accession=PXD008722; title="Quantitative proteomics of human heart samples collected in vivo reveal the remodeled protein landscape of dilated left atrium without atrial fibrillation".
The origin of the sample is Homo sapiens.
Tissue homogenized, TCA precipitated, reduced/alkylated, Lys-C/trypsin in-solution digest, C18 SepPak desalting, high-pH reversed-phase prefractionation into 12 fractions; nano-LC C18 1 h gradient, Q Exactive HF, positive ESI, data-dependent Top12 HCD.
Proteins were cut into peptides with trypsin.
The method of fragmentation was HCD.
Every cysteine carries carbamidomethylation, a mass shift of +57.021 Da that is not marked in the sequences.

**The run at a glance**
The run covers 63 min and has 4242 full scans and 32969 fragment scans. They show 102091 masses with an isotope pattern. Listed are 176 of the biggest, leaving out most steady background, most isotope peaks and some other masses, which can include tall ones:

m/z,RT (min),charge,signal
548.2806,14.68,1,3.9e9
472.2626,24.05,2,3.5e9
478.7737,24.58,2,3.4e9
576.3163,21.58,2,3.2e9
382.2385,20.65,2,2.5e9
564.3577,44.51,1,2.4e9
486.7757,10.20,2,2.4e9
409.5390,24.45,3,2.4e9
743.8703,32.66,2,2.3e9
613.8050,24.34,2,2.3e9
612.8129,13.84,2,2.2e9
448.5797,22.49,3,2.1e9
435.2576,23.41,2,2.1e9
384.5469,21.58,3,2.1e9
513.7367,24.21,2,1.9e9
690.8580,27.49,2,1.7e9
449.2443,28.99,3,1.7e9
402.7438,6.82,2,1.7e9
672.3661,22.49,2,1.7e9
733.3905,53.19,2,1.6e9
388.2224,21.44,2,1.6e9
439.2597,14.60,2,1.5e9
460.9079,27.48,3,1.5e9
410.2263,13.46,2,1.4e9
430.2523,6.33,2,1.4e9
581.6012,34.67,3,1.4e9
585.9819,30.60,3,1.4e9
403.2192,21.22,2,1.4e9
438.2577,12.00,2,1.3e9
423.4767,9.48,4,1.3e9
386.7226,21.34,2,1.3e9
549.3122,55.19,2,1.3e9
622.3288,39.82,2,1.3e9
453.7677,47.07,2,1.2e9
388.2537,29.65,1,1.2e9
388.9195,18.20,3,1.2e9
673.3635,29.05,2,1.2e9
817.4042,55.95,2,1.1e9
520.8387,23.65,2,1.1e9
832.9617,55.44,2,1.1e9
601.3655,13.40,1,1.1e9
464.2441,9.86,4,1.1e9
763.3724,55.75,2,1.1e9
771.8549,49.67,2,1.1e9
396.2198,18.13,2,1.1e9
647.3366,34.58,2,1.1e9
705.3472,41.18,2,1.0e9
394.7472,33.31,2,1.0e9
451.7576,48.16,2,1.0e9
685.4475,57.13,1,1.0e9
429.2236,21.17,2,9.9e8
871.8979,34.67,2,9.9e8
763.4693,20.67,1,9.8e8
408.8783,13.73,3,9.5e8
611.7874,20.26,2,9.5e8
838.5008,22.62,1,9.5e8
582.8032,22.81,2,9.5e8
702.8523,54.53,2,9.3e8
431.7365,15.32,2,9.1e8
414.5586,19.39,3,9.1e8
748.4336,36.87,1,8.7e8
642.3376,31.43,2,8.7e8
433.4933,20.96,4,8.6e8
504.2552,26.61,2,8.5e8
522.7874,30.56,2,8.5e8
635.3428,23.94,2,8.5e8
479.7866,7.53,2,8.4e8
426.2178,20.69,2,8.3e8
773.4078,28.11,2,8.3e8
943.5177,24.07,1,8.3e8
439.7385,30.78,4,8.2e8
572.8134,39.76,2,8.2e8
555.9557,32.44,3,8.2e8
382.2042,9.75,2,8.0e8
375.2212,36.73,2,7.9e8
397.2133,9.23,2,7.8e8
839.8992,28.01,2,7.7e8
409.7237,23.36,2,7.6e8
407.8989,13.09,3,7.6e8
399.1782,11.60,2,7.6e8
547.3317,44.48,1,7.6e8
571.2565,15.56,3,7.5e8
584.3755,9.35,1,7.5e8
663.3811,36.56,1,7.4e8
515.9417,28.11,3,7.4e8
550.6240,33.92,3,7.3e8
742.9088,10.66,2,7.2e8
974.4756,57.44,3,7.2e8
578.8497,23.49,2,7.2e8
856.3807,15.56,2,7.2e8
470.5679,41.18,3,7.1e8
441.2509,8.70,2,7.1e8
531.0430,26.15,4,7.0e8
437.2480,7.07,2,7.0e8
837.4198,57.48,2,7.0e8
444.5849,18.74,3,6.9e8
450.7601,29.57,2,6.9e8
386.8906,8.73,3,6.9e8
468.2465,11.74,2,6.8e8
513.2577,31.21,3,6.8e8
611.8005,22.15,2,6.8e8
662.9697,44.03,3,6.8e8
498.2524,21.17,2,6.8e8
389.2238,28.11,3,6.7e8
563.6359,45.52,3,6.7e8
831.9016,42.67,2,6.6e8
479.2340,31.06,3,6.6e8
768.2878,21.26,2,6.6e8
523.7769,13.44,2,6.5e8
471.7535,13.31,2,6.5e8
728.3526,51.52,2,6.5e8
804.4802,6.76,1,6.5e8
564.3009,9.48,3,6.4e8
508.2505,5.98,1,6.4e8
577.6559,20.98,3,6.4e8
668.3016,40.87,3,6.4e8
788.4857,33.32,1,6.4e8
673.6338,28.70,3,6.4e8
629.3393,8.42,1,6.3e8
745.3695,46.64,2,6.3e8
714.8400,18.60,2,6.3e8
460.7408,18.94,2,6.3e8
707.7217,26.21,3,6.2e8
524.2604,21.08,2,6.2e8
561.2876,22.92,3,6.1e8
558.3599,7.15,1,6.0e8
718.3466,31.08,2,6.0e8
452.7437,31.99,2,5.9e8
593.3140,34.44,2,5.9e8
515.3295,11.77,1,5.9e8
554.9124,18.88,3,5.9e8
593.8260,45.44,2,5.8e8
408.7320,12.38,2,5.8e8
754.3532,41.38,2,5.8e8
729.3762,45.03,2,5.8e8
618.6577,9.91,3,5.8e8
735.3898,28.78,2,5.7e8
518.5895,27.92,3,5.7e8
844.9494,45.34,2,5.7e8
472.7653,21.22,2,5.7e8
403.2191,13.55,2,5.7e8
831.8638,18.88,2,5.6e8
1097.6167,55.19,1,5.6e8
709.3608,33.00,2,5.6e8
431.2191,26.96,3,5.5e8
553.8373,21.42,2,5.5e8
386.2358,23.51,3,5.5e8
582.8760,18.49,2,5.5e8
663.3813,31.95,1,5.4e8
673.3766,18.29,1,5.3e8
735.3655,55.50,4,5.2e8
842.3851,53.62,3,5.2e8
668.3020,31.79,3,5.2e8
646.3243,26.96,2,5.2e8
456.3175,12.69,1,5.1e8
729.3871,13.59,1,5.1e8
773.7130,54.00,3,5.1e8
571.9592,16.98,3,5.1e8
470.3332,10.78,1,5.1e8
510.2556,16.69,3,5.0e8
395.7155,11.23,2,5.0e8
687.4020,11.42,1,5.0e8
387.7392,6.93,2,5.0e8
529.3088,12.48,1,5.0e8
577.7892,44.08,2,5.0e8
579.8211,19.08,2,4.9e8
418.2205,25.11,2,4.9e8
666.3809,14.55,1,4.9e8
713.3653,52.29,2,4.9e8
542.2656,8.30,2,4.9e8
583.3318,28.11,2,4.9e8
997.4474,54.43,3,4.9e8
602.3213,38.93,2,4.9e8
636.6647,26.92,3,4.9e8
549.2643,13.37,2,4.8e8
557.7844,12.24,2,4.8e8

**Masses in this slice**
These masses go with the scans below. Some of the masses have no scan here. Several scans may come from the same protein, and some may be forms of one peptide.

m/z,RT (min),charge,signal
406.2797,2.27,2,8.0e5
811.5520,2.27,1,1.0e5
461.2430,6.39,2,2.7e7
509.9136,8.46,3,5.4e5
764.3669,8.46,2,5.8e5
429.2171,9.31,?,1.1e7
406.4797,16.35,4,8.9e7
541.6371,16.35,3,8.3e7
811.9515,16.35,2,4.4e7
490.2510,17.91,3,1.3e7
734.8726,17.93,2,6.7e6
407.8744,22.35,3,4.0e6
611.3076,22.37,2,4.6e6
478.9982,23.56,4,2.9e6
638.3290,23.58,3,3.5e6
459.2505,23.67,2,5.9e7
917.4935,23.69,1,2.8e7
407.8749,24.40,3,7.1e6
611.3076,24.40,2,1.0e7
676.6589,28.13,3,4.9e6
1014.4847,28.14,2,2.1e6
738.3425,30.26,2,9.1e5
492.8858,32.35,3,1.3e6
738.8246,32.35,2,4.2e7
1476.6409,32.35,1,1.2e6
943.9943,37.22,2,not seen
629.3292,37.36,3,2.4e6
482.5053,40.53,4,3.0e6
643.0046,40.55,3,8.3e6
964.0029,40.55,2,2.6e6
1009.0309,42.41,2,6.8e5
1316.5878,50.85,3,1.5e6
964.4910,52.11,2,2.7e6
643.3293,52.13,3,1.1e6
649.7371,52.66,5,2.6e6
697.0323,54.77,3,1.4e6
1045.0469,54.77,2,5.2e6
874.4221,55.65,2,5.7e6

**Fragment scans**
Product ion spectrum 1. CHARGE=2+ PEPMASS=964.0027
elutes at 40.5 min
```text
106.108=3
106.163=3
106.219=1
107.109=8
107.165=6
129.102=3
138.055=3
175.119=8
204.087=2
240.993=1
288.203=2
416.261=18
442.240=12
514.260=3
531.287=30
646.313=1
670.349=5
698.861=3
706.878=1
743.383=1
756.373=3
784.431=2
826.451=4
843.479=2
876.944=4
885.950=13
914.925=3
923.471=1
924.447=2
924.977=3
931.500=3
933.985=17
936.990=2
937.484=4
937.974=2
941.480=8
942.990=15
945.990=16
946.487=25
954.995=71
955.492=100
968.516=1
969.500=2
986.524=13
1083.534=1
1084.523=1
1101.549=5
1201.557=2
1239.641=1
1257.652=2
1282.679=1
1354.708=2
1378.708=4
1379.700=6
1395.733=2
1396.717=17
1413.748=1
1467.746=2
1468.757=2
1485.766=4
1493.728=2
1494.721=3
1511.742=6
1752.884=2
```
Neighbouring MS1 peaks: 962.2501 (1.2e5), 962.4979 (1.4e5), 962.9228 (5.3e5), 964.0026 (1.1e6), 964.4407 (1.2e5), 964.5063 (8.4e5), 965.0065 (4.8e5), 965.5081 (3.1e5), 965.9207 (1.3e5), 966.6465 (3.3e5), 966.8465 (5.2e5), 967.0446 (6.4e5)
Best match: ARVDVERDNLLDDLQR 0.98
Fragment matches:
| m/z | ion |
|---|---|
| 175.119 | y(1) |
| 416.261 | y(3) |
| 442.240 | b(4) |
| 514.260 | y(4)-NH3 |
| 531.287 | y(4) |
| 646.313 | y(5) |
| 670.349 | b(6) |
| 698.861 | b(12)²⁺ |
| 743.383 | y(12)²⁺ |
| 756.373 | b(13)²⁺ |
| 826.451 | b(7) |
| 876.944 | b(15)²⁺ |
| 923.471 | b(8)-H2O |
| 924.447 | b(8)-NH3 |
| 941.480 | b(8) |
| 954.995 | precursor-H2O²⁺ |
| 955.492 | precursor-NH3²⁺ |
| 968.516 | y(8)-H2O |
| 969.500 | y(8)-NH3 |
| 986.524 | y(8) |
| 1083.534 | y(9)-H2O |
| 1084.523 | y(9)-NH3 |
| 1101.549 | y(9) |
| 1239.641 | y(10)-H2O |
| 1257.652 | y(10) |
| 1378.708 | b(12)-H2O |
| 1379.700 | b(12)-NH3 |
| 1396.717 | b(12) |
| 1467.746 | y(12)-H2O |
| 1468.757 | y(12)-H2O+i |
| 1485.766 | y(12) |
| 1493.728 | b(13)-H2O |
| 1494.721 | b(13)-NH3 |
| 1511.742 | b(13) |
| 1752.884 | b(15) |

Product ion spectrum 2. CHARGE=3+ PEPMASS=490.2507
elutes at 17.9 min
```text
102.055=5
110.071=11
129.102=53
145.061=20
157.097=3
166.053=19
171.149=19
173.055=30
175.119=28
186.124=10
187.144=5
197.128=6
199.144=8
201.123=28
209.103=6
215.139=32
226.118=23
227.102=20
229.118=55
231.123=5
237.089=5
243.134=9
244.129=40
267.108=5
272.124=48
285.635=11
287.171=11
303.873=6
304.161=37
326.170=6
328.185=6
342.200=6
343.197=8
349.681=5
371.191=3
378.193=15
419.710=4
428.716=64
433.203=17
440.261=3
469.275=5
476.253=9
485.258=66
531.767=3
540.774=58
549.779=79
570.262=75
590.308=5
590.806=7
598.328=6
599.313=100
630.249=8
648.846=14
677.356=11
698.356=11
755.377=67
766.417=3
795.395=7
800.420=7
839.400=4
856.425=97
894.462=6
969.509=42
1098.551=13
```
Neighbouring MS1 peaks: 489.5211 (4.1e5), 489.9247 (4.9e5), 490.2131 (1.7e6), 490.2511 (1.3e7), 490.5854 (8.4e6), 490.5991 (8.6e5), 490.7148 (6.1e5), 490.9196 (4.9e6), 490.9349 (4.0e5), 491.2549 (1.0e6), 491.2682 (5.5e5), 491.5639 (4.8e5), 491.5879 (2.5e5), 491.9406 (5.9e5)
Best match: DGVVEITGKHEER 0.99
Fragment matches:
| m/z | ion |
|---|---|
| 102.055 | immonium E |
| 110.071 | immonium H |
| 129.102 | int. GV-CO |
| 145.061 | a(2) |
| 157.097 | int. GV |
| 171.149 | int. VV-CO |
| 173.055 | b(2) |
| 175.119 | y(1) |
| 186.124 | int. GK |
| 187.144 | int. IT-CO |
| 197.128 | int. IT-H2O |
| 199.144 | int. VV |
| 201.123 | int. VE-CO |
| 215.139 | int. IT |
| 229.118 | int. VE |
| 243.134 | int. EI |
| 244.129 | a(3) |
| 267.108 | int. HE |
| 272.124 | b(3) |
| 285.635 | y(4)²⁺ |
| 287.171 | int. TGK |
| 304.161 | y(2) |
| 328.185 | int. VVE |
| 342.200 | int. VEI |
| 343.197 | a(4) |
| 349.681 | y(5)²⁺ |
| 371.191 | b(4) |
| 378.193 | y(6)²⁺ |
| 419.710 | y(7)-H2O²⁺ |
| 428.716 | y(7)²⁺ |
| 433.203 | y(3) |
| 476.253 | y(8)-H2O²⁺ |
| 485.258 | y(8)²⁺ |
| 540.774 | y(9)-H2O²⁺ |
| 549.779 | y(9)²⁺ |
| 570.262 | y(4) |
| 590.308 | y(10)-H2O²⁺ |
| 590.806 | y(10)-H2O²⁺+i |
| 599.313 | y(10)²⁺ |
| 648.846 | y(11)²⁺ |
| 677.356 | y(12)²⁺ |
| 698.356 | y(5) |
| 755.377 | y(6) |
| 839.400 | y(7)-NH3 |
| 856.425 | y(7) |
| 969.509 | y(8) |
| 1098.551 | y(9) |

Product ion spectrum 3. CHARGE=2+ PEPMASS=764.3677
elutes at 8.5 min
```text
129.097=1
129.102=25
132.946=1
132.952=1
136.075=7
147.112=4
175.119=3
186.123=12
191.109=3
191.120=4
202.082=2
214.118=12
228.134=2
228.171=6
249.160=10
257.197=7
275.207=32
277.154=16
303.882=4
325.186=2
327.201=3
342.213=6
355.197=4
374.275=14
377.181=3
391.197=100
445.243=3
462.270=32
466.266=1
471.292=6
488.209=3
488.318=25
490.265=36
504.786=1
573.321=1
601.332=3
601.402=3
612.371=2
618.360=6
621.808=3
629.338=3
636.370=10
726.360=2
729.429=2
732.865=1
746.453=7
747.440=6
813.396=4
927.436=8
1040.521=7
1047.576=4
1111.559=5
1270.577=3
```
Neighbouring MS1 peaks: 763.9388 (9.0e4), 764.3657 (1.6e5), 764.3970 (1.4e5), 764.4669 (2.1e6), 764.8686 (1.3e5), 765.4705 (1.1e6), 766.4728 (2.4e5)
Best match: SNSQALNSSAQQHR 0.90
Fragment matches:
| m/z | ion |
|---|---|
| 175.119 | y(1) |
| 202.082 | b(2) |
| 488.209 | b(5) |
| 726.360 | y(6) |
| 813.396 | y(7) |
| 927.436 | y(8) |
| 1040.521 | y(9) |
| 1111.559 | y(10) |

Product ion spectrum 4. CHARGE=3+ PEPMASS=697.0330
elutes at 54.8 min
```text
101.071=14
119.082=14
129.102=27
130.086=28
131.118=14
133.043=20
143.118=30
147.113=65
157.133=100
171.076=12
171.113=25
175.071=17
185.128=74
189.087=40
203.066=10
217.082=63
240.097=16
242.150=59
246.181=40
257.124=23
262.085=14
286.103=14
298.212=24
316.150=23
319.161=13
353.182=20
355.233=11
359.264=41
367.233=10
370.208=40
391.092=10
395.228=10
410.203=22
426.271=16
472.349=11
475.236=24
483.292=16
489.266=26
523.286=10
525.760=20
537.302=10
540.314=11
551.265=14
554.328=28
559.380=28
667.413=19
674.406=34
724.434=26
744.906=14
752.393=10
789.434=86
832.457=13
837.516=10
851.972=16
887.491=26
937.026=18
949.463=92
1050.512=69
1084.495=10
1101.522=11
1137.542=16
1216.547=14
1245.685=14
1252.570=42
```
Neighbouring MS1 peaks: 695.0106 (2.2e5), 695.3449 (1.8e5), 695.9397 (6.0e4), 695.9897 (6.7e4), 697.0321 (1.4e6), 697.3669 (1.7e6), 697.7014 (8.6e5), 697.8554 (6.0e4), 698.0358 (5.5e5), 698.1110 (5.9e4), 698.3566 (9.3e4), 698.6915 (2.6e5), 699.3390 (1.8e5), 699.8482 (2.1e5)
Best match: AILQQLGLN(+0.98)STCDDSILVK 0.99
Fragment matches:
| m/z | ion |
|---|---|
| 101.071 | immonium Q |
| 129.102 | y(1)-H2O |
| 130.086 | y(1)-NH3 |
| 133.043 | immonium C(cam) |
| 143.118 | int. LG-CO |
| 147.113 | y(1) |
| 157.133 | a(2) |
| 171.076 | int. ST-H2O |
| 171.113 | int. LG |
| 175.071 | int. N(+0.98)S-CO |
| 185.128 | b(2) |
| 189.087 | int. ST |
| 203.066 | int. N(+0.98)S |
| 242.150 | int. LQ |
| 246.181 | y(2) |
| 257.124 | int. QQ |
| 262.085 | int. TC |
| 298.212 | b(3) |
| 316.150 | int. LN(+0.98)S |
| 355.233 | int. ILQ |
| 359.264 | y(3) |
| 370.208 | int. LQQ |
| 391.092 | int. CDD |
| 426.271 | b(4) |
| 472.349 | y(4) |
| 475.236 | y(8)²⁺ |
| 483.292 | int. ILQQ |
| 525.760 | y(9)²⁺ |
| 537.302 | b(5)-NH3 |
| 554.328 | b(5) |
| 559.380 | y(5) |
| 667.413 | b(6) |
| 674.406 | y(6) |
| 724.434 | b(7) |
| 789.434 | y(7) |
| 837.516 | b(8) |
| 949.463 | y(8) |
| 1050.512 | y(9) |
| 1137.542 | y(10) |
| 1252.570 | y(11) |

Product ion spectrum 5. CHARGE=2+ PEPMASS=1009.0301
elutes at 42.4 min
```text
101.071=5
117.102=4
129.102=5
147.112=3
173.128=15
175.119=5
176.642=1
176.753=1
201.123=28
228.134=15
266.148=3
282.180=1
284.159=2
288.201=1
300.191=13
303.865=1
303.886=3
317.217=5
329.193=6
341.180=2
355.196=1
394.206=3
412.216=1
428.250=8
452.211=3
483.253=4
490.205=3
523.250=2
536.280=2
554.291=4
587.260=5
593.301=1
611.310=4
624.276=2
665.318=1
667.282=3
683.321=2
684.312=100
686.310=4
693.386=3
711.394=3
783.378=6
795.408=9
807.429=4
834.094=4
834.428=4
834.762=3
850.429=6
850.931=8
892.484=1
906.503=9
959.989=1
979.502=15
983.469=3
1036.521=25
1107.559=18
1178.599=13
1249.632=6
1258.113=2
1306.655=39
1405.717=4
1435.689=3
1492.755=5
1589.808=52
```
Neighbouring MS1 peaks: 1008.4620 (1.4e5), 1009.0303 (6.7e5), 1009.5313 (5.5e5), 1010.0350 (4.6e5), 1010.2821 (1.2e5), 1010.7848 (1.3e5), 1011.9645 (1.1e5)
Best match: no reliable match

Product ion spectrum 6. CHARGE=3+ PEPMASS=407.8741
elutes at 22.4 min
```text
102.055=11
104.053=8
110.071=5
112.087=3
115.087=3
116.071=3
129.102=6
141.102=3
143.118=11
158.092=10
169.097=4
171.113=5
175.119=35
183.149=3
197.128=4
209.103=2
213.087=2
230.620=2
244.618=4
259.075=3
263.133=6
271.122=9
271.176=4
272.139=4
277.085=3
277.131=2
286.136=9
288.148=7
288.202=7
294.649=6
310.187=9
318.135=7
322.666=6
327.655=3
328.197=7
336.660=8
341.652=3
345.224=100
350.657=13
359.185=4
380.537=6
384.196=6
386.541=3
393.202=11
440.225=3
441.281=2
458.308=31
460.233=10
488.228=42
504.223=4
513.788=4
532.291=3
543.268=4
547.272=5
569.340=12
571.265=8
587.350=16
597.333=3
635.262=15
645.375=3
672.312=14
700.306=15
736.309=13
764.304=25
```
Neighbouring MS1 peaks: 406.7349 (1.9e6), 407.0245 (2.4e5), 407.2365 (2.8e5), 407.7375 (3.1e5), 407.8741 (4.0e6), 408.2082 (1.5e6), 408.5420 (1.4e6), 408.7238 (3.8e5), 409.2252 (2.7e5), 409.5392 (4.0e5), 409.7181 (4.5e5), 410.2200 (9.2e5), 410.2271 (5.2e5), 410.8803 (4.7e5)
Best match: MRAEM(+15.99)ELGLR 0.99
Fragment matches:
| m/z | ion |
|---|---|
| 102.055 | immonium E |
| 104.053 | immonium M |
| 112.087 | immonium R-NH3 |
| 143.118 | int. LG-CO |
| 158.092 | y(1)-NH3 |
| 171.113 | int. LG |
| 175.119 | y(1) |
| 244.618 | b(4)²⁺ |
| 259.075 | int. EM(+15.99)-H2O |
| 271.122 | b(2)-NH3 |
| 271.176 | y(2)-NH3 |
| 277.085 | int. EM(+15.99) |
| 288.148 | b(2) |
| 288.202 | y(2) |
| 318.135 | b(5)²⁺ |
| 328.197 | y(3)-NH3 |
| 345.224 | y(3) |
| 359.185 | b(3) |
| 386.541 | precursor-CH4SO³⁺ |
| 441.281 | y(4)-NH3 |
| 458.308 | y(4) |
| 460.233 | a(4) |
| 488.228 | b(4) |
| 504.223 | int. RAEM(+15.99) |
| 569.340 | y(5)-H2O |
| 571.265 | b(5)-CH4SO |
| 587.350 | y(5) |
| 635.262 | b(5) |
| 700.306 | b(6)-CH4SO |
| 736.309 | a(6) |
| 764.304 | b(6) |

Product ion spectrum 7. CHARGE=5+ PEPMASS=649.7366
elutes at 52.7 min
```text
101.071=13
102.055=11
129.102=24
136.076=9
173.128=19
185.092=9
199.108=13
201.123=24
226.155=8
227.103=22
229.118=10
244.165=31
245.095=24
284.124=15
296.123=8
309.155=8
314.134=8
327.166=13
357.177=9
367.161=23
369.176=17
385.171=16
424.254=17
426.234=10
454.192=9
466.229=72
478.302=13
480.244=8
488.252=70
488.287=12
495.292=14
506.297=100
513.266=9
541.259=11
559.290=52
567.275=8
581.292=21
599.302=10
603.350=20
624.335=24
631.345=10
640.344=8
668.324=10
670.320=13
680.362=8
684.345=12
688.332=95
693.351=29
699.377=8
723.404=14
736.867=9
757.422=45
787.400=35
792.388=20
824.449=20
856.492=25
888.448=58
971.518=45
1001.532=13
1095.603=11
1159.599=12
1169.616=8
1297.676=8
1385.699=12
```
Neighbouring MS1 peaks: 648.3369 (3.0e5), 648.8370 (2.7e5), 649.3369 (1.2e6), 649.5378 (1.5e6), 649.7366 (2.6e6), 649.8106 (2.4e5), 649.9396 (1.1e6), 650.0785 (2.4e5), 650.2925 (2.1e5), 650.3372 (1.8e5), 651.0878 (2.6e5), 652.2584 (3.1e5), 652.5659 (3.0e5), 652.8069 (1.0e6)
Best match: KYTLPPGVDPTQVSSSLSPEGTLTVEAPM(+15.99)PK at M+2 0.95
Fragment matches:
| m/z | ion |
|---|---|
| 101.071 | immonium Q |
| 102.055 | immonium E |
| 129.102 | y(1)-H2O |
| 136.076 | immonium Y |
| 173.128 | int. SL-CO |
| 185.092 | int. SP |
| 199.108 | int. PT |
| 201.123 | int. SL |
| 226.155 | y(2)-H2O |
| 227.103 | int. PE |
| 229.118 | int. VE |
| 244.165 | y(2) |
| 245.095 | int. PM(+15.99) |
| 284.124 | int. PEG |
| 296.123 | int. DPT-H2O |
| 309.155 | int. PTQ-H2O |
| 314.134 | int. DPT |
| 327.166 | int. PTQ |
| 369.176 | int. PGVD |
| 385.171 | int. PEGT |
| 424.254 | y(4)-CH4SO |
| 426.234 | int. PTQV |
| 466.229 | int. PPGVD |
| 478.302 | a(4) |
| 488.252 | y(4) |
| 488.287 | b(4)-H2O |
| 495.292 | y(5)-CH4SO |
| 506.297 | b(4) |
| 513.266 | int. PTQVS |
| 559.290 | y(5) |
| 567.275 | int. PGVDPT |
| 599.302 | int. PEGTLT |
| 603.350 | b(5) |
| 624.335 | y(6)-CH4SO |
| 670.320 | y(6)-H2O |
| 684.345 | y(13)-H2O²⁺ |
| 688.332 | y(6) |
| 693.351 | y(13)²⁺ |
| 723.404 | y(7)-CH4SO |
| 736.867 | y(14)²⁺ |
| 757.422 | b(7) |
| 787.400 | y(7) |
| 824.449 | y(8)-CH4SO |
| 856.492 | b(8) |
| 888.448 | y(8) |
| 971.518 | b(9) |
| 1001.532 | y(9) |
| 1095.603 | y(11)-CH4SO |
| 1159.599 | y(11) |
| 1169.616 | b(11) |
| 1297.676 | b(12) |
| 1385.699 | y(13) |

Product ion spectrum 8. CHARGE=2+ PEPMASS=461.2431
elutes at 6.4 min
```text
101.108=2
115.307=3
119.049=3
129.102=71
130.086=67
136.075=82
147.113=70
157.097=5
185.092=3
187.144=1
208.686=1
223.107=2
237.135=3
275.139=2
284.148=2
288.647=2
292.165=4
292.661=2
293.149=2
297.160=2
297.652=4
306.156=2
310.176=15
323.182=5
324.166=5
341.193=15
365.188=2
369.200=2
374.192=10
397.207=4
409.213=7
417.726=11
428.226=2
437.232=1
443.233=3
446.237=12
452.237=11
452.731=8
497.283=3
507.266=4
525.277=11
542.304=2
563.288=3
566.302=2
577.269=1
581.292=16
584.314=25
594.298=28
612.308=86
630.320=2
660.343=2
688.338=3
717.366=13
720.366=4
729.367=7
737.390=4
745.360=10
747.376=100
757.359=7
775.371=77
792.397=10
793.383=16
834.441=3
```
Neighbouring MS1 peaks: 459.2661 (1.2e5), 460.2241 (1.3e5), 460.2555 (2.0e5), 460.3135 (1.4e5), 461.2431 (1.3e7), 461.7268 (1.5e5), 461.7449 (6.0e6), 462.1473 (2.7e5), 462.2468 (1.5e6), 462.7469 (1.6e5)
Best match: SPRPSSYK 0.99
Fragment matches:
| m/z | ion |
|---|---|
| 101.108 | immonium K |
| 129.102 | y(1)-H2O |
| 130.086 | y(1)-NH3 |
| 136.075 | immonium Y |
| 147.113 | y(1) |
| 157.097 | a(2) |
| 185.092 | b(2) |
| 292.165 | y(2)-H2O |
| 293.149 | y(2)-NH3 |
| 297.652 | b(6)-H2O²⁺ |
| 310.176 | y(2) |
| 323.182 | b(3)-H2O |
| 324.166 | b(3)-NH3 |
| 341.193 | b(3) |
| 369.200 | y(6)²⁺ |
| 397.207 | y(3) |
| 409.213 | y(7)-NH3²⁺ |
| 417.726 | y(7)²⁺ |
| 428.226 | int. RPSS |
| 452.237 | precursor-H2O²⁺ |
| 452.731 | precursor-NH3²⁺ |
| 497.283 | a(5) |
| 507.266 | b(5)-H2O |
| 525.277 | b(5) |
| 581.292 | y(5) |
| 584.314 | a(6) |
| 594.298 | b(6)-H2O |
| 612.308 | b(6) |
| 688.338 | int. PRPSSY |
| 720.366 | y(6)-NH3 |
| 737.390 | y(6) |
| 747.376 | a(7) |
| 757.359 | b(7)-H2O |
| 775.371 | b(7) |
| 834.441 | y(7) |

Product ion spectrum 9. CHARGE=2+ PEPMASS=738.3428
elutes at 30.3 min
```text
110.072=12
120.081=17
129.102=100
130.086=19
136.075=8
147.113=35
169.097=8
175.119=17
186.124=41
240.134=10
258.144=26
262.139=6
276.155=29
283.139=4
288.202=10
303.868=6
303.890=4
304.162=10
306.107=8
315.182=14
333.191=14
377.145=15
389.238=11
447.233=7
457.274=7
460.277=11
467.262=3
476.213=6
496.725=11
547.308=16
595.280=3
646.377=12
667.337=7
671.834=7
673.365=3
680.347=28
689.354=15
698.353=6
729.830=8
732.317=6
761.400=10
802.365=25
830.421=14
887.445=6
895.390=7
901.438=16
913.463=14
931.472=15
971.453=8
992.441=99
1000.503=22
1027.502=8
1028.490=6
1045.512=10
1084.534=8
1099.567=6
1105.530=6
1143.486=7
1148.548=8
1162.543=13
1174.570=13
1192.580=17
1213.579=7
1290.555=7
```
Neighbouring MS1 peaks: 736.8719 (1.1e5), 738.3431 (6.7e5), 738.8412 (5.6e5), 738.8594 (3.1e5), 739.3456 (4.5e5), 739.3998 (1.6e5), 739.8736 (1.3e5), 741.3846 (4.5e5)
Best match: GKFNTS(+79.97)DVSAIEK 0.95; GKFNT(+79.97)SDVSAIEK 0.05
Fragment matches (first sequence):
| m/z | ion |
|---|---|
| 120.081 | immonium F |
| 129.102 | y(1)-H2O |
| 130.086 | y(1)-NH3 |
| 147.113 | y(1) |
| 169.097 | b(2)-NH3 |
| 186.124 | b(2) |
| 258.144 | y(2)-H2O |
| 276.155 | y(2) |
| 315.182 | b(3)-H2O |
| 333.191 | b(3) |
| 389.238 | y(3) |
| 447.233 | b(4) |
| 460.277 | y(4) |
| 547.308 | y(5) |
| 646.377 | y(6) |
| 689.354 | precursor-H3PO4²⁺ |
| 729.830 | precursor-NH3²⁺ |
| 761.400 | y(7) |
| 830.421 | y(8)-H3PO4 |
| 931.472 | y(9)-H3PO4 |
| 1045.512 | y(10)-H3PO4 |
| 1143.486 | y(10) |
| 1192.580 | y(11)-H3PO4 |
| 1290.555 | y(11) |

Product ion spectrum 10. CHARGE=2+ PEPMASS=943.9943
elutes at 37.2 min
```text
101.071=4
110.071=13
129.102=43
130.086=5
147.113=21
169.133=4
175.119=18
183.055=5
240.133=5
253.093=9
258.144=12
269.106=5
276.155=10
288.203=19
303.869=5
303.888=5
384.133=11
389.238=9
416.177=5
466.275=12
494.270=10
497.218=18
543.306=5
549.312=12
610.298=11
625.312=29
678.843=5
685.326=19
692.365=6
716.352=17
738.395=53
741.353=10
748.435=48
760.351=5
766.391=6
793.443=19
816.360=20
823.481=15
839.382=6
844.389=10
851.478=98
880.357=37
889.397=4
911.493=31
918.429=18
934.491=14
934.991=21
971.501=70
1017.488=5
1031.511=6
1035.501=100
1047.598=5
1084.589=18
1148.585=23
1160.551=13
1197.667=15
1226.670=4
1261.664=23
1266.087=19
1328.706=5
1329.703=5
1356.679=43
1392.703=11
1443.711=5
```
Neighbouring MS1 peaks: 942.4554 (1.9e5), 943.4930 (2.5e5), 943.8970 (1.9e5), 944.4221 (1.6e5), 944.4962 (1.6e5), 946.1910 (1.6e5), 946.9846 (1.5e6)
Best match: LKDHMLIPVSM(+15.99)SELEK at M+1 0.99
Fragment matches:
| m/z | ion |
|---|---|
| 110.071 | immonium H |
| 129.102 | y(1)-H2O |
| 130.086 | y(1)-NH3 |
| 147.113 | y(1) |
| 253.093 | int. DH |
| 258.144 | y(2)-H2O |
| 269.106 | int. HM |
| 276.155 | y(2) |
| 384.133 | int. DHM |
| 389.238 | y(3) |
| 466.275 | a(4) |
| 494.270 | b(4) |
| 497.218 | int. DHML |
| 625.312 | b(5) |
| 738.395 | b(6) |
| 823.481 | a(7) |
| 839.382 | y(7) |
| 851.478 | b(7) |
| 911.493 | precursor-CH4SO²⁺ |
| 934.491 | precursor-H2O²⁺ |
| 934.991 | precursor-H2O²⁺+i |
| 971.501 | y(9)-CH4SO |
| 1017.488 | y(9)-H2O |
| 1035.501 | y(9) |
| 1047.598 | b(9) |
| 1084.589 | y(10)-CH4SO |
| 1148.585 | y(10) |
| 1197.667 | y(11)-CH4SO |
| 1261.664 | y(11) |
| 1328.706 | y(12)-CH4SO |
| 1329.703 | y(12)-CH4SO+i |
| 1392.703 | y(12) |

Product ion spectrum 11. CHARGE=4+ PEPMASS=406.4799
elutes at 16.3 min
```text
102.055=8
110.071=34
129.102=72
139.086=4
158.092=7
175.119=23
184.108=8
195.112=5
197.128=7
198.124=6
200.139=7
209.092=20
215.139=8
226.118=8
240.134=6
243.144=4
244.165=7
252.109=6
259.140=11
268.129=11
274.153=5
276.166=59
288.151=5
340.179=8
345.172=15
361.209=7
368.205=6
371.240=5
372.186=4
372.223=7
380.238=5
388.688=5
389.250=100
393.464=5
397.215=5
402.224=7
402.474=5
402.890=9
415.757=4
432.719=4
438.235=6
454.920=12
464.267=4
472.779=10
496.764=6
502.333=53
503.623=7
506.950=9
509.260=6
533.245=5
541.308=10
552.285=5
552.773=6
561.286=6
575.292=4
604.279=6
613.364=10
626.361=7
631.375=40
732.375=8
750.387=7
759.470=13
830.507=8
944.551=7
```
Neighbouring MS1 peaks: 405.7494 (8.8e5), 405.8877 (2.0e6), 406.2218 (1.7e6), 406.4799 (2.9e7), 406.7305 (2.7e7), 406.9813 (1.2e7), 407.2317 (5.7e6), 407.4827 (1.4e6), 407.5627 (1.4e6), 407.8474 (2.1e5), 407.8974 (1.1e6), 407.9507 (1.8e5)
Best match: NKEGLHNAKEILTR 0.99
Fragment matches:
| m/z | ion |
|---|---|
| 102.055 | immonium E |
| 110.071 | immonium H |
| 158.092 | y(1)-NH3 |
| 175.119 | y(1) |
| 197.128 | int. LT-H2O |
| 200.139 | int. AK |
| 215.139 | int. LT |
| 226.118 | b(2)-NH3 |
| 243.144 | b(2) |
| 252.109 | int. HN |
| 259.140 | y(2)-NH3 |
| 276.166 | y(2) |
| 340.179 | b(6)²⁺ |
| 361.209 | y(9)³⁺ |
| 371.240 | y(3)-H2O |
| 372.186 | b(3) |
| 372.223 | y(3)-NH3 |
| 380.238 | y(6)²⁺ |
| 388.688 | b(7)-NH3²⁺ |
| 389.250 | y(3) |
| 402.224 | precursor-NH3⁴⁺ |
| 402.474 | precursor-NH3⁴⁺+i |
| 415.757 | y(7)²⁺ |
| 432.719 | b(8)²⁺ |
| 464.267 | y(8)-NH3²⁺ |
| 472.779 | y(8)²⁺ |
| 496.764 | b(9)²⁺ |
| 502.333 | y(4) |
| 503.623 | y(13)³⁺ |
| 541.308 | y(9)²⁺ |
| 552.285 | b(10)-H2O²⁺ |
| 552.773 | b(10)-NH3²⁺ |
| 561.286 | b(10)²⁺ |
| 613.364 | y(5)-H2O |
| 626.361 | y(11)²⁺ |
| 631.375 | y(5) |
| 759.470 | y(6) |
| 830.507 | y(7) |
| 944.551 | y(8) |

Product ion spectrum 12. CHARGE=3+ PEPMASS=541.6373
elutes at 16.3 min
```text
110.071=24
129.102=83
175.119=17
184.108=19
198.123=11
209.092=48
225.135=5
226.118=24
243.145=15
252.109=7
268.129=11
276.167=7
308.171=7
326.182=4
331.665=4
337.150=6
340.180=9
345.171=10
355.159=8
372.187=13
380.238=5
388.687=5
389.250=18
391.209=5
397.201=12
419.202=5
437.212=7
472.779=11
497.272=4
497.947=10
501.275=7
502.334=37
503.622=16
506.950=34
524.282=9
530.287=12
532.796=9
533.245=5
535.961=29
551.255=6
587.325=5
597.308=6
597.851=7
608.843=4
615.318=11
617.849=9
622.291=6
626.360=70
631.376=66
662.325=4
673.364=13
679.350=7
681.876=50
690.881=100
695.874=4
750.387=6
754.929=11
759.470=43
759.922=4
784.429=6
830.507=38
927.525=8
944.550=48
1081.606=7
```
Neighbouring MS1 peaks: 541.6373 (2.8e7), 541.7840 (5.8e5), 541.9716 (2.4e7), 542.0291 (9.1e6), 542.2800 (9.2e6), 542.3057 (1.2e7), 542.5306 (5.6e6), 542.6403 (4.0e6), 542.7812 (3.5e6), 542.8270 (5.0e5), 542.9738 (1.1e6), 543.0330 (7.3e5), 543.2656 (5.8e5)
Same neutral mass as scan 11, at another charge and at about the same time. Shared peaks include scan 11's y(5), y(6), y(6)²⁺, y(7), y(8), y(8)²⁺, y(11)²⁺ and y(13)³⁺.
Best match: NKEGLHNAKEILTR 0.99
Fragment matches:
| m/z | ion |
|---|---|
| 110.071 | immonium H |
| 175.119 | y(1) |
| 225.135 | b(2)-H2O |
| 226.118 | b(2)-NH3 |
| 243.145 | b(2) |
| 252.109 | int. HN |
| 276.167 | y(2) |
| 308.171 | int. GLH |
| 331.665 | b(6)-NH3²⁺ |
| 340.180 | b(6)²⁺ |
| 355.159 | b(3)-NH3 |
| 372.187 | b(3) |
| 380.238 | y(6)²⁺ |
| 388.687 | b(7)-NH3²⁺ |
| 389.250 | y(3) |
| 397.201 | b(7)²⁺ |
| 437.212 | int. EGLH |
| 472.779 | y(8)²⁺ |
| 502.334 | y(4) |
| 503.622 | y(13)³⁺ |
| 524.282 | b(5)-H2O |
| 532.796 | y(9)-NH3²⁺ |
| 535.961 | precursor-NH3³⁺ |
| 597.851 | y(10)²⁺ |
| 617.849 | y(11)-NH3²⁺ |
| 626.360 | y(11)²⁺ |
| 631.376 | y(5) |
| 662.325 | b(6)-NH3 |
| 679.350 | b(6) |
| 681.876 | y(12)-H2O²⁺ |
| 690.881 | y(12)²⁺ |
| 754.929 | y(13)²⁺ |
| 759.470 | y(6) |
| 830.507 | y(7) |
| 927.525 | y(8)-NH3 |
| 944.550 | y(8) |
| 1081.606 | y(9) |

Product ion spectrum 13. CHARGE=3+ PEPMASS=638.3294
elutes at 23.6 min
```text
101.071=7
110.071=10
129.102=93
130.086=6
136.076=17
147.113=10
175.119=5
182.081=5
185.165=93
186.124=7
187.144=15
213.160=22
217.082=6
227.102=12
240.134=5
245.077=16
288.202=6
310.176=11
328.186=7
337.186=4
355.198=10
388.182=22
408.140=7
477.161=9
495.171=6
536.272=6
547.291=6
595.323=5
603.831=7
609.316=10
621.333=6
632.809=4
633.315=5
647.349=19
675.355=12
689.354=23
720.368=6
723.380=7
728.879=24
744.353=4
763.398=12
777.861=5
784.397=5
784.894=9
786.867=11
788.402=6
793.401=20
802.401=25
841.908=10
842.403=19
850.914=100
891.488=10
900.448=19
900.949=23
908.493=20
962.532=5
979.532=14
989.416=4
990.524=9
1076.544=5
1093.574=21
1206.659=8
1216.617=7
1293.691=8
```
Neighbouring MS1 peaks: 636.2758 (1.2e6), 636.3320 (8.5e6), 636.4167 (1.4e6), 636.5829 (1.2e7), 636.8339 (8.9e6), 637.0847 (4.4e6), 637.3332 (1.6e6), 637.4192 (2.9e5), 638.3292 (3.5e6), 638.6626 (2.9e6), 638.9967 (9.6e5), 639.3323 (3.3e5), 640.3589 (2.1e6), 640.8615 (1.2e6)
Best match: LVDEYSLNAGKQRYEK 0.99
Fragment matches:
| m/z | ion |
|---|---|
| 101.071 | immonium Q |
| 129.102 | y(1)-H2O |
| 130.086 | y(1)-NH3 |
| 136.076 | immonium Y |
| 147.113 | y(1) |
| 185.165 | a(2) |
| 186.124 | int. GK |
| 213.160 | b(2) |
| 217.082 | int. DE-CO |
| 245.077 | int. DE |
| 310.176 | b(3)-H2O |
| 328.186 | b(3) |
| 408.140 | int. DEY |
| 495.171 | int. DEYS |
| 547.291 | y(9)²⁺ |
| 595.323 | y(4) |
| 603.831 | y(10)²⁺ |
| 647.349 | y(11)²⁺ |
| 720.368 | y(12)-NH3²⁺ |
| 723.380 | y(5) |
| 728.879 | y(12)²⁺ |
| 784.397 | y(13)-H2O²⁺ |
| 784.894 | y(13)-NH3²⁺ |
| 793.401 | y(13)²⁺ |
| 802.401 | b(7)-H2O |
| 841.908 | y(14)-H2O²⁺ |
| 842.403 | y(14)-NH3²⁺ |
| 850.914 | y(14)²⁺ |
| 900.448 | y(15)²⁺ |
| 900.949 | y(15)²⁺+i |
| 908.493 | y(7) |
| 979.532 | y(8) |
| 1076.544 | y(9)-NH3 |
| 1093.574 | y(9) |
| 1206.659 | y(10) |
| 1293.691 | y(11) |

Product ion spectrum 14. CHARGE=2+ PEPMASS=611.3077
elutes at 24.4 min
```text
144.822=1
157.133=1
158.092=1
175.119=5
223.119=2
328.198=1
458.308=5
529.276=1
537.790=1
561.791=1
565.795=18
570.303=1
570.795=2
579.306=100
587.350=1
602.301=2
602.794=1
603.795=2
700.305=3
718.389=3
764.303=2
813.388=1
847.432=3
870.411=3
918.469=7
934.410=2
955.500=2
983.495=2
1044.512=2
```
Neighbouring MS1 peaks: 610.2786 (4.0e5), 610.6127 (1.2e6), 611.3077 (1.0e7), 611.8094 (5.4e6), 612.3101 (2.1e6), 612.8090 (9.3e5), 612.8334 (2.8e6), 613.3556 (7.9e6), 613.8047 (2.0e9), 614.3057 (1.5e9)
Same neutral mass as scan 6, in a different charge state, but 2 min later. A modification may sit on another residue here, which would move the fragments between the two sites. Shared peaks include that scan's b(6), y(1), y(4) and y(5).
Best match: M(+15.99)RAEMELGLR 0.99
Fragment matches:
| m/z | ion |
|---|---|
| 158.092 | y(1)-NH3 |
| 175.119 | y(1) |
| 328.198 | y(3)-NH3 |
| 458.308 | y(4) |
| 529.276 | y(9)-NH3²⁺ |
| 537.790 | y(9)²⁺ |
| 579.306 | precursor-CH4SO²⁺ |
| 587.350 | y(5) |
| 602.301 | precursor-H2O²⁺ |
| 602.794 | precursor-NH3²⁺ |
| 700.305 | b(6)-CH4SO |
| 718.389 | y(6) |
| 764.303 | b(6) |
| 813.388 | b(7)-CH4SO |
| 847.432 | y(7) |
| 870.411 | b(8)-CH4SO |
| 918.469 | y(8) |
| 934.410 | b(8) |
| 983.495 | b(9)-CH4SO |

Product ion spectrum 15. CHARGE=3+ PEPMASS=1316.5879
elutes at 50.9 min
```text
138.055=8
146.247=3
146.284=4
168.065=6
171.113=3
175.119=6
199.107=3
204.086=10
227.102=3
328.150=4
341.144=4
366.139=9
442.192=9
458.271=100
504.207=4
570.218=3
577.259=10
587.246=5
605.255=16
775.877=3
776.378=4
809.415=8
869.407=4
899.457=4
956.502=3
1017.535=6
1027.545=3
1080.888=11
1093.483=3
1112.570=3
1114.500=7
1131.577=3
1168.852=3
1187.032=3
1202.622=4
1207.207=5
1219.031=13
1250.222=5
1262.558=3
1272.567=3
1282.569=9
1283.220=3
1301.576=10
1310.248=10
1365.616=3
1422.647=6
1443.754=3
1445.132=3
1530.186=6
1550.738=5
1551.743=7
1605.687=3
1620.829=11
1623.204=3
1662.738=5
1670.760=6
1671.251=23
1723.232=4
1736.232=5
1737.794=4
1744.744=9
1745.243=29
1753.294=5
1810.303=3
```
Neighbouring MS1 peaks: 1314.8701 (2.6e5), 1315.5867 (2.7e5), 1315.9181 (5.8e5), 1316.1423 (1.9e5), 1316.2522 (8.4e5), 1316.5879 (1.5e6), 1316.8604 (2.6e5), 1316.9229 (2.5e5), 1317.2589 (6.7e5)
Best match: TPENYPNAGLTMNYCRN(+0.98)PDADKGPWCFTTDPSVR at M+2 0.45; TPENYPNAGLTMN(+0.98)YCRNPDADKGPWCFTTDPSVR at M+2 0.30; TPENYPNAGLTMNYCRNPDADKGPWCFTTDPSVR at M+3 0.10; something else 0.15
Fragment matches (first sequence):
| m/z | ion |
|---|---|
| 171.113 | a(2) |
| 175.119 | y(1) |
| 199.107 | b(2) |
| 227.102 | int. PE |
| 328.150 | b(3) |
| 341.144 | int. PEN |
| 442.192 | b(4) |
| 458.271 | y(4) |
| 504.207 | int. PENY |
| 577.259 | a(5) |
| 587.246 | b(5)-H2O |
| 605.255 | b(5) |
| 775.877 | y(13)²⁺ |
| 776.378 | y(13)²⁺+i |
| 1262.558 | b(22)²⁺ |
| 1272.567 | b(12)-NH3 |
| 1310.248 | precursor-NH3³⁺ |
| 1365.616 | y(11) |
| 1422.647 | y(12) |
| 1445.132 | y(24)²⁺ |
| 1530.186 | y(26)²⁺ |
| 1550.738 | y(13) |
| 1551.743 | y(13)+i |
| 1662.738 | y(29)-NH3²⁺ |
| 1671.251 | y(29)²⁺ |
| 1736.232 | b(30)-NH3²⁺ |
| 1744.744 | b(30)²⁺ |
| 1745.243 | b(30)²⁺+i |

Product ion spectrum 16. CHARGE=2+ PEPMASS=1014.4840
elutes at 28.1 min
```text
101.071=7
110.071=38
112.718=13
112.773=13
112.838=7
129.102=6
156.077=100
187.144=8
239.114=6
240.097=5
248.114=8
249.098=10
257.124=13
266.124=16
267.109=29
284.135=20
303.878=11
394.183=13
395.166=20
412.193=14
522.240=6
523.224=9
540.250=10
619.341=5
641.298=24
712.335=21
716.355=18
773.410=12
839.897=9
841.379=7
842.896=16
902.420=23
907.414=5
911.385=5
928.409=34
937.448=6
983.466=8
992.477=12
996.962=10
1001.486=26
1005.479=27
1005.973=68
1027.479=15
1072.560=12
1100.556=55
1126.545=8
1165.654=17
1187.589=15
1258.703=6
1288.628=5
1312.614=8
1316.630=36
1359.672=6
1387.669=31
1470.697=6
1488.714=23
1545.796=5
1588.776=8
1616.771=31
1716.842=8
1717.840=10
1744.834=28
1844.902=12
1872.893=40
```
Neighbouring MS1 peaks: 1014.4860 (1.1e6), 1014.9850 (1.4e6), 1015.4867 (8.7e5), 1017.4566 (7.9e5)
Best match: TIETRDGEVVSEATQQQH 0.99
Fragment matches:
| m/z | ion |
|---|---|
| 101.071 | immonium Q |
| 110.071 | immonium H |
| 156.077 | y(1) |
| 187.144 | a(2) |
| 257.124 | int. QQ |
| 266.124 | y(2)-H2O |
| 267.109 | y(2)-NH3 |
| 284.135 | y(2) |
| 394.183 | y(3)-H2O |
| 395.166 | y(3)-NH3 |
| 412.193 | y(3) |
| 522.240 | y(4)-H2O |
| 523.224 | y(4)-NH3 |
| 540.250 | y(4) |
| 641.298 | y(5) |
| 712.335 | y(6) |
| 716.355 | b(6) |
| 841.379 | y(7) |
| 842.896 | y(15)²⁺ |
| 902.420 | b(8) |
| 907.414 | y(16)²⁺ |
| 911.385 | y(8)-NH3 |
| 928.409 | y(8) |
| 1001.486 | b(9) |
| 1005.479 | precursor-H2O²⁺ |
| 1005.973 | precursor-NH3²⁺ |
| 1027.479 | y(9) |
| 1072.560 | a(10) |
| 1100.556 | b(10) |
| 1126.545 | y(10) |
| 1187.589 | b(11) |
| 1288.628 | a(12) |
| 1312.614 | y(12) |
| 1316.630 | b(12) |
| 1359.672 | a(13) |
| 1387.669 | b(13) |
| 1470.697 | b(14)-H2O |
| 1488.714 | b(14) |
| 1588.776 | a(15) |
| 1616.771 | b(15) |
| 1716.842 | a(16) |
| 1717.840 | a(16)+i |
| 1744.834 | b(16) |
| 1844.902 | a(17) |
| 1872.893 | b(17) |

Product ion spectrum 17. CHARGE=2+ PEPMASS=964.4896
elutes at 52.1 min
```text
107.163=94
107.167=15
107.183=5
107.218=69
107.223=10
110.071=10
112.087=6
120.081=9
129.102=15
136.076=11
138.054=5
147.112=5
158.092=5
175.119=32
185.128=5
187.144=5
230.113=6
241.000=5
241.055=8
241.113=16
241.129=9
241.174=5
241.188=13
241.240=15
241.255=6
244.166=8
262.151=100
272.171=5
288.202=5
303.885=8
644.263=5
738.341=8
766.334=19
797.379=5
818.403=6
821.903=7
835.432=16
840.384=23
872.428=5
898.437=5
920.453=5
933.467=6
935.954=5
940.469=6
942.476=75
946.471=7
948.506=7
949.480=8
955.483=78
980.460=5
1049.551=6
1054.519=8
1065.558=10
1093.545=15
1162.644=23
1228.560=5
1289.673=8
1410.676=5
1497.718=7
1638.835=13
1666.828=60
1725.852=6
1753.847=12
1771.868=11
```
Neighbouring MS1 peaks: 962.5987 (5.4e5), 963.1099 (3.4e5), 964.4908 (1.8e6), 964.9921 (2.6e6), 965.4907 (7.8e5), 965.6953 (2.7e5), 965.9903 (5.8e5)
Best match: LATQSNEITIPVTFESR plus a sodium ion in place of a proton (+21.982 Da), site not determined 0.90
Fragment matches:
| m/z | ion |
|---|---|
| 112.087 | immonium R-NH3 |
| 120.081 | immonium F |
| 158.092 | y(1)-NH3 |
| 175.119 | y(1) |
| 185.128 | b(2) |
| 230.113 | int. TQ |
| 262.151 | y(2) |
| 738.341 | a(7) |
| 766.334 | b(7) |
| 818.403 | y(7)-NH3 |
| 821.903 | y(14)²⁺ |
| 835.432 | y(7) |
| 872.428 | y(15)²⁺ |
| 948.506 | y(8) |
| 955.483 | precursor-H2O²⁺ |
| 980.460 | b(9) |
| 1049.551 | y(9) |
| 1065.558 | a(10) |
| 1093.545 | b(10) |
| 1162.644 | y(10) |
| 1289.673 | b(12) |
| 1410.676 | y(12)-NH3 |
| 1497.718 | y(13)-NH3 |
| 1638.835 | a(15) |
| 1666.828 | b(15) |
| 1725.852 | y(15)-H2O |
| 1753.847 | b(16) |

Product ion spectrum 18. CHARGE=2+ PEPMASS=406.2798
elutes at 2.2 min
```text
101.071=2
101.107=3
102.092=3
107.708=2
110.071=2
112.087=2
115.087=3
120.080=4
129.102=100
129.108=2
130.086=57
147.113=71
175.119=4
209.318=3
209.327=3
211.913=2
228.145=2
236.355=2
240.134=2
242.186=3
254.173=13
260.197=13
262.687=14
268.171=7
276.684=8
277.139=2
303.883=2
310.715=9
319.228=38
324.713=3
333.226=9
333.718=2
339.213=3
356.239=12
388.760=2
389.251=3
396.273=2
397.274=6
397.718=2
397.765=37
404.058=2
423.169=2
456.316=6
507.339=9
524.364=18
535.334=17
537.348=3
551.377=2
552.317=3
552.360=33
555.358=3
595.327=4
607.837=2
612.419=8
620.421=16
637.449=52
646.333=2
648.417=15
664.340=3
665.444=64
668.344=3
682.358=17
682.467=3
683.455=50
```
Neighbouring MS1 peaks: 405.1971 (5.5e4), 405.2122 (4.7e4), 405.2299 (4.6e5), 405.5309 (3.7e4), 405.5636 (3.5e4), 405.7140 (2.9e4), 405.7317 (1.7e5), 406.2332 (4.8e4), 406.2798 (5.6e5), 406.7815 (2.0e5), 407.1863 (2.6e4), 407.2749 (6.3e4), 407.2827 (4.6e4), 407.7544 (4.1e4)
Best match: KARPVLK 0.98
Fragment matches:
| m/z | ion |
|---|---|
| 101.107 | a(1) |
| 112.087 | immonium R-NH3 |
| 129.102 | y(1)-H2O |
| 130.086 | y(1)-NH3 |
| 147.113 | y(1) |
| 228.145 | int. AR |
| 242.186 | y(2)-H2O |
| 260.197 | y(2) |
| 268.171 | b(5)-NH3²⁺ |
| 276.684 | b(5)²⁺ |
| 324.713 | b(6)-NH3²⁺ |
| 333.226 | b(6)²⁺ |
| 333.718 | y(6)-NH3²⁺ |
| 339.213 | b(3)-NH3 |
| 356.239 | b(3) |
| 397.274 | precursor-H2O²⁺ |
| 397.765 | precursor-NH3²⁺ |
| 456.316 | y(4) |
| 524.364 | a(5) |
| 535.334 | b(5)-NH3 |
| 552.360 | b(5) |
| 612.419 | y(5) |
| 637.449 | a(6) |
| 648.417 | b(6)-NH3 |
| 665.444 | b(6) |
| 683.455 | y(6) |

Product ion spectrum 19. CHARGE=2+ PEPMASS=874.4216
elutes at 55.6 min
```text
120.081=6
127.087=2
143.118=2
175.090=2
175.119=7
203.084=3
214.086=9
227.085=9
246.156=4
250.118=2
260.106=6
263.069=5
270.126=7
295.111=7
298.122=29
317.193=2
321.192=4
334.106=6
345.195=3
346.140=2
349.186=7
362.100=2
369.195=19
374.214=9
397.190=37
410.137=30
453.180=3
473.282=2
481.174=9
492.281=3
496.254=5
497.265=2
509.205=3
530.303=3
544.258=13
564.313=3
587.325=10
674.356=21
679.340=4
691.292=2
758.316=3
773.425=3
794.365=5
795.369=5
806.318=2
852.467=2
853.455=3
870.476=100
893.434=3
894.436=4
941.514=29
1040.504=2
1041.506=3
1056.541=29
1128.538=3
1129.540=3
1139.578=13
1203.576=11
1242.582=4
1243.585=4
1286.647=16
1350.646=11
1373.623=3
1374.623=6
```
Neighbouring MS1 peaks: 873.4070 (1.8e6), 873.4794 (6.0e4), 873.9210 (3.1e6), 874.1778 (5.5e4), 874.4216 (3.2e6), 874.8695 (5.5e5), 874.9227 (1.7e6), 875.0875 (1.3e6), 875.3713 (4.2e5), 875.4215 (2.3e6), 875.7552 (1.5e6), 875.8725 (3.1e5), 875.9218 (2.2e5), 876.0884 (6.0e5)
Best match: no confident match

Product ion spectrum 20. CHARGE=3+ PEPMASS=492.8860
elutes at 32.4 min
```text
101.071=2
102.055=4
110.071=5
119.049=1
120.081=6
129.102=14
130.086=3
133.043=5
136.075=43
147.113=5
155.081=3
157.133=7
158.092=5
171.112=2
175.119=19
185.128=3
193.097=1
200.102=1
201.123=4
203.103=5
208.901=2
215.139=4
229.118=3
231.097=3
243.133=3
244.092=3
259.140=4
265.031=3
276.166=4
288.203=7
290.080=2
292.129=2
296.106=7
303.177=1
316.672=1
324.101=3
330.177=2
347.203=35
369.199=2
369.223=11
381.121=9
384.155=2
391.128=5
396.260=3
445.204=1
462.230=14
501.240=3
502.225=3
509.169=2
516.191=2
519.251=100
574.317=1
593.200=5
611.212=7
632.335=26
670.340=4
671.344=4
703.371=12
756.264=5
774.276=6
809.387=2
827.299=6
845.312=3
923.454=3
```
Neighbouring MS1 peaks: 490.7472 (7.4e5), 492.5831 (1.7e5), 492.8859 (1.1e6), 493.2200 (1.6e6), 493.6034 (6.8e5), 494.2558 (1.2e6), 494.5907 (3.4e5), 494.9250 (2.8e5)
Best match: TECYGYALGDATR 0.99
Fragment matches:
| m/z | ion |
|---|---|
| 102.055 | immonium E |
| 133.043 | immonium C(cam) |
| 136.075 | immonium Y |
| 157.133 | int. AL-CO |
| 158.092 | y(1)-NH3 |
| 171.112 | int. LG |
| 175.119 | y(1) |
| 185.128 | int. AL |
| 203.103 | a(2) |
| 231.097 | b(2) |
| 244.092 | int. GDA |
| 259.140 | y(2)-NH3 |
| 276.166 | y(2) |
| 290.080 | int. EC |
| 292.129 | int. GYA |
| 296.106 | int. CY-CO |
| 316.672 | y(6)²⁺ |
| 324.101 | int. CY |
| 330.177 | y(3)-NH3 |
| 347.203 | y(3) |
| 381.121 | int. CYG |
| 384.155 | int. YGY |
| 391.128 | b(3) |
| 445.204 | y(4)-NH3 |
| 462.230 | y(4) |
| 501.240 | y(5)-H2O |
| 502.225 | y(5)-NH3 |
| 519.251 | y(5) |
| 593.200 | b(5)-H2O |
| 611.212 | b(5) |
| 632.335 | y(6) |
| 703.371 | y(7) |
| 756.264 | b(6)-H2O |
| 774.276 | b(6) |
| 827.299 | b(7)-H2O |
| 845.312 | b(7) |
| 923.454 | y(9) |

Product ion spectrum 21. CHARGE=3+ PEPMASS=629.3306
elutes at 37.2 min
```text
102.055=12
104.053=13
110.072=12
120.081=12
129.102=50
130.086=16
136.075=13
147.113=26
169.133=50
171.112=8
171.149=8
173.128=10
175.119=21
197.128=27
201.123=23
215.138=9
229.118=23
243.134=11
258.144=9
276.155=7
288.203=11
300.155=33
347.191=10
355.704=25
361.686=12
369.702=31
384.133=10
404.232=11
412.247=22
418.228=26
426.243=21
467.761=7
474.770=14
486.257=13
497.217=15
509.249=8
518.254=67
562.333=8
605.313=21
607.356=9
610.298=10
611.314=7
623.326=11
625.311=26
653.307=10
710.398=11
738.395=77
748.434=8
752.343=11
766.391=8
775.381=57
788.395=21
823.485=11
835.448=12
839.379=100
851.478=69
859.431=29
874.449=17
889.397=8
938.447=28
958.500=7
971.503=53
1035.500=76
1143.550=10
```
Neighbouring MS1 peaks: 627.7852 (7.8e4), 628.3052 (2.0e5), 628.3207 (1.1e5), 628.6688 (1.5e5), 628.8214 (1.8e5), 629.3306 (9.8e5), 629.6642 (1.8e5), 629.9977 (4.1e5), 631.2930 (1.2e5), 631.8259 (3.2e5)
Best match: LKDHMLIPVSM(+15.99)SELEK 0.99
Fragment matches:
| m/z | ion |
|---|---|
| 102.055 | immonium E |
| 104.053 | immonium M |
| 110.072 | immonium H |
| 129.102 | y(1)-H2O |
| 130.086 | y(1)-NH3 |
| 147.113 | y(1) |
| 169.133 | int. PV-CO |
| 197.128 | int. PV |
| 215.138 | int. EL-CO |
| 243.134 | int. EL |
| 258.144 | y(2)-H2O |
| 276.155 | y(2) |
| 369.702 | b(6)²⁺ |
| 384.133 | int. DHM |
| 426.243 | b(7)²⁺ |
| 474.770 | b(8)²⁺ |
| 486.257 | y(9)-CH4SO²⁺ |
| 497.217 | int. DHML |
| 509.249 | y(9)-H2O²⁺ |
| 518.254 | y(9)²⁺ |
| 605.313 | y(5) |
| 623.326 | precursor-H2O³⁺ |
| 625.311 | b(5) |
| 710.398 | a(6) |
| 738.395 | b(6) |
| 752.343 | y(6) |
| 775.381 | y(7)-CH4SO |
| 823.485 | a(7) |
| 839.379 | y(7) |
| 851.478 | b(7) |
| 874.449 | y(8)-CH4SO |
| 938.447 | y(8) |
| 971.503 | y(9)-CH4SO |
| 1035.500 | y(9) |

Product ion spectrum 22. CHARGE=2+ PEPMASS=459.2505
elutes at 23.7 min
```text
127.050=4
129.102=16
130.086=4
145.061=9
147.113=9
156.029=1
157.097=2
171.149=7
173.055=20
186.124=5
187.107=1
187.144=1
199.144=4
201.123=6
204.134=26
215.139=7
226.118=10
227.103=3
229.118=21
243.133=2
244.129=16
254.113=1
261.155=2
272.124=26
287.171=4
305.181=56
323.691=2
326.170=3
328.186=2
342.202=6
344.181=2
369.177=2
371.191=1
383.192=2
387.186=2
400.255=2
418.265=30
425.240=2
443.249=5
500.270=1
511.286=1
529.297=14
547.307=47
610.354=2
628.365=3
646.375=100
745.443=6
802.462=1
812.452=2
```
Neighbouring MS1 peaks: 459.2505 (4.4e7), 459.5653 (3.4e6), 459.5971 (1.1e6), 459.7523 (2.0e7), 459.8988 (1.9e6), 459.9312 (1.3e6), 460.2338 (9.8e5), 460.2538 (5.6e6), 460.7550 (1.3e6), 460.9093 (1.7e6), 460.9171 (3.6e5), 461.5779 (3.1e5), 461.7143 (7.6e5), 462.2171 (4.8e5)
Against scan 2, this peptide measures about 551.24 Da lighter. The peaks in common include that scan's b(2), b(3) and b(4). Shifted by that mass: that scan's y(5) to 147.113 (y(1) here), y(6) to 204.134 (y(2) here), y(7) to 305.181 (y(3) here), y(8) to 418.265 (y(4) here), y(9) to 547.307 (y(5) here).
Best match: DGVVEITGK 0.99
Fragment matches:
| m/z | ion |
|---|---|
| 129.102 | y(1)-H2O |
| 130.086 | y(1)-NH3 |
| 145.061 | a(2) |
| 147.113 | y(1) |
| 157.097 | int. GV |
| 171.149 | int. VV-CO |
| 173.055 | b(2) |
| 186.124 | y(2)-H2O |
| 187.107 | y(2)-NH3 |
| 187.144 | int. IT-CO |
| 199.144 | int. VV |
| 201.123 | y(4)-NH3²⁺ |
| 204.134 | y(2) |
| 215.139 | int. IT |
| 229.118 | int. VE |
| 243.133 | int. EI |
| 244.129 | a(3) |
| 254.113 | b(3)-H2O |
| 272.124 | b(3) |
| 287.171 | y(3)-H2O |
| 305.181 | y(3) |
| 323.691 | y(6)²⁺ |
| 326.170 | int. EIT-H2O |
| 328.186 | int. VVE |
| 342.202 | int. VEI |
| 344.181 | int. EIT |
| 371.191 | b(4) |
| 400.255 | y(4)-H2O |
| 418.265 | y(4) |
| 443.249 | int. VEIT |
| 529.297 | y(5)-H2O |
| 547.307 | y(5) |
| 628.365 | y(6)-H2O |
| 646.375 | y(6) |
| 745.443 | y(7) |
| 802.462 | y(8) |

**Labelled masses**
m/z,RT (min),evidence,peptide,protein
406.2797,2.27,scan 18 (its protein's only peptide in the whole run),KARPVLK,TP53RK (rests on one peptide)
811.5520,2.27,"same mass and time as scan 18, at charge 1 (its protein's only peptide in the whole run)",KARPVLK,TP53RK (rests on one peptide)
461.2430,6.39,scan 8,SPRPSSYK,PLG
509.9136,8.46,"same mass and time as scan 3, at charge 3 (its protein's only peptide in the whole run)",SNSQALNSSAQQHR,ABTB2 (rests on one peptide)
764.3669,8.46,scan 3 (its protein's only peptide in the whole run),SNSQALNSSAQQHR,ABTB2 (rests on one peptide)
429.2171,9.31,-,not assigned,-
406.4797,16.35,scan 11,NKEGLHNAKEILTR,HK1
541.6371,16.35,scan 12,NKEGLHNAKEILTR,HK1
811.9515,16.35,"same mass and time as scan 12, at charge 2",NKEGLHNAKEILTR,HK1
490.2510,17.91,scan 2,DGVVEITGKHEER,HSPB1
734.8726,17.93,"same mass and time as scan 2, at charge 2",DGVVEITGKHEER,HSPB1
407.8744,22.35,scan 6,MRAEM(+15.99)ELGLR,HK1
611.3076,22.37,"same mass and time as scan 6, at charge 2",MRAEM(+15.99)ELGLR,HK1
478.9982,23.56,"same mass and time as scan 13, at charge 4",LVDEYSLNAGKQRYEK,HK1
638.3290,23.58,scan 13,LVDEYSLNAGKQRYEK,HK1
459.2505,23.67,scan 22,DGVVEITGK,HSPB1
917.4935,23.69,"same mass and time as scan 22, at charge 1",DGVVEITGK,HSPB1
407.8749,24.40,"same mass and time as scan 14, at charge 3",M(+15.99)RAEMELGLR,HK1
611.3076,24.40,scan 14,M(+15.99)RAEMELGLR,HK1
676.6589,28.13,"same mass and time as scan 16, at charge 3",TIETRDGEVVSEATQQQH,DES
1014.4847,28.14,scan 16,TIETRDGEVVSEATQQQH,DES
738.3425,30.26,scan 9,GKFNTS(+79.97)DVSAIEK (site uncertain),HK1
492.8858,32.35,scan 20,TECYGYALGDATR,PPP5C
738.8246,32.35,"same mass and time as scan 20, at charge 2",TECYGYALGDATR,PPP5C
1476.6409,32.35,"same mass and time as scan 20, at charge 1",TECYGYALGDATR,PPP5C
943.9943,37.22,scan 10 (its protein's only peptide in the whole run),LKDHMLIPVSM(+15.99)SELEK at M+1,DDAH1 (rests on one peptide)
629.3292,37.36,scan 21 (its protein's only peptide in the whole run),LKDHMLIPVSM(+15.99)SELEK,DDAH1 (rests on one peptide)
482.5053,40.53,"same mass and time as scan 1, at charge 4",ARVDVERDNLLDDLQR,DES
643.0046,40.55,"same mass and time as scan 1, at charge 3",ARVDVERDNLLDDLQR,DES
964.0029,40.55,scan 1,ARVDVERDNLLDDLQR,DES
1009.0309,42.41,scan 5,not assigned,-
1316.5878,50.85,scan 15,TPENYPNAGLTMNYCRN(+0.98)PDADKGPWCFTTDPSVR at M+2 (uncertain),PLG
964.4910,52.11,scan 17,"LATQSNEITIPVTFESR and a sodium ion in place of a proton (+21.982 Da), position not fixed by the fragments",HSPB1
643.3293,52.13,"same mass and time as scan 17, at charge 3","LATQSNEITIPVTFESR plus a sodium ion in place of a proton (+21.982 Da), site not determined",HSPB1
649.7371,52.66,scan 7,KYTLPPGVDPTQVSSSLSPEGTLTVEAPM(+15.99)PK at M+2,HSPB1
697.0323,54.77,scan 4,AILQQLGLN(+0.98)STCDDSILVK,HK1
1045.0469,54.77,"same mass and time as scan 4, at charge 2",AILQQLGLN(+0.98)STCDDSILVK,HK1
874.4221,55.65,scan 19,not assigned,-

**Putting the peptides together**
- Scans 1 and 16: 2 peptides of Desmin (DES, P17661). These scans cover residues 174-189 and 450-467 of its 470 residues.
- Scans 2, 7, 17 and 22: 4 peptides of Heat shock protein beta-1 (HSPB1, P04792). These scans cover residues 115-127 and 141-188 of its 205 residues.
- Scans 4, 6, 9, 11, 12, 13 and 14: 5 peptides of Hexokinase-1 (HK1, P19367). These scans cover residues 332-358, 491-500, 728-743 and 802-820 of its 917 residues.
- Scans 8 and 15: 2 peptides of Plasminogen (PLG, P00747). These scans cover residues 412-445 and 627-634 of its 810 residues.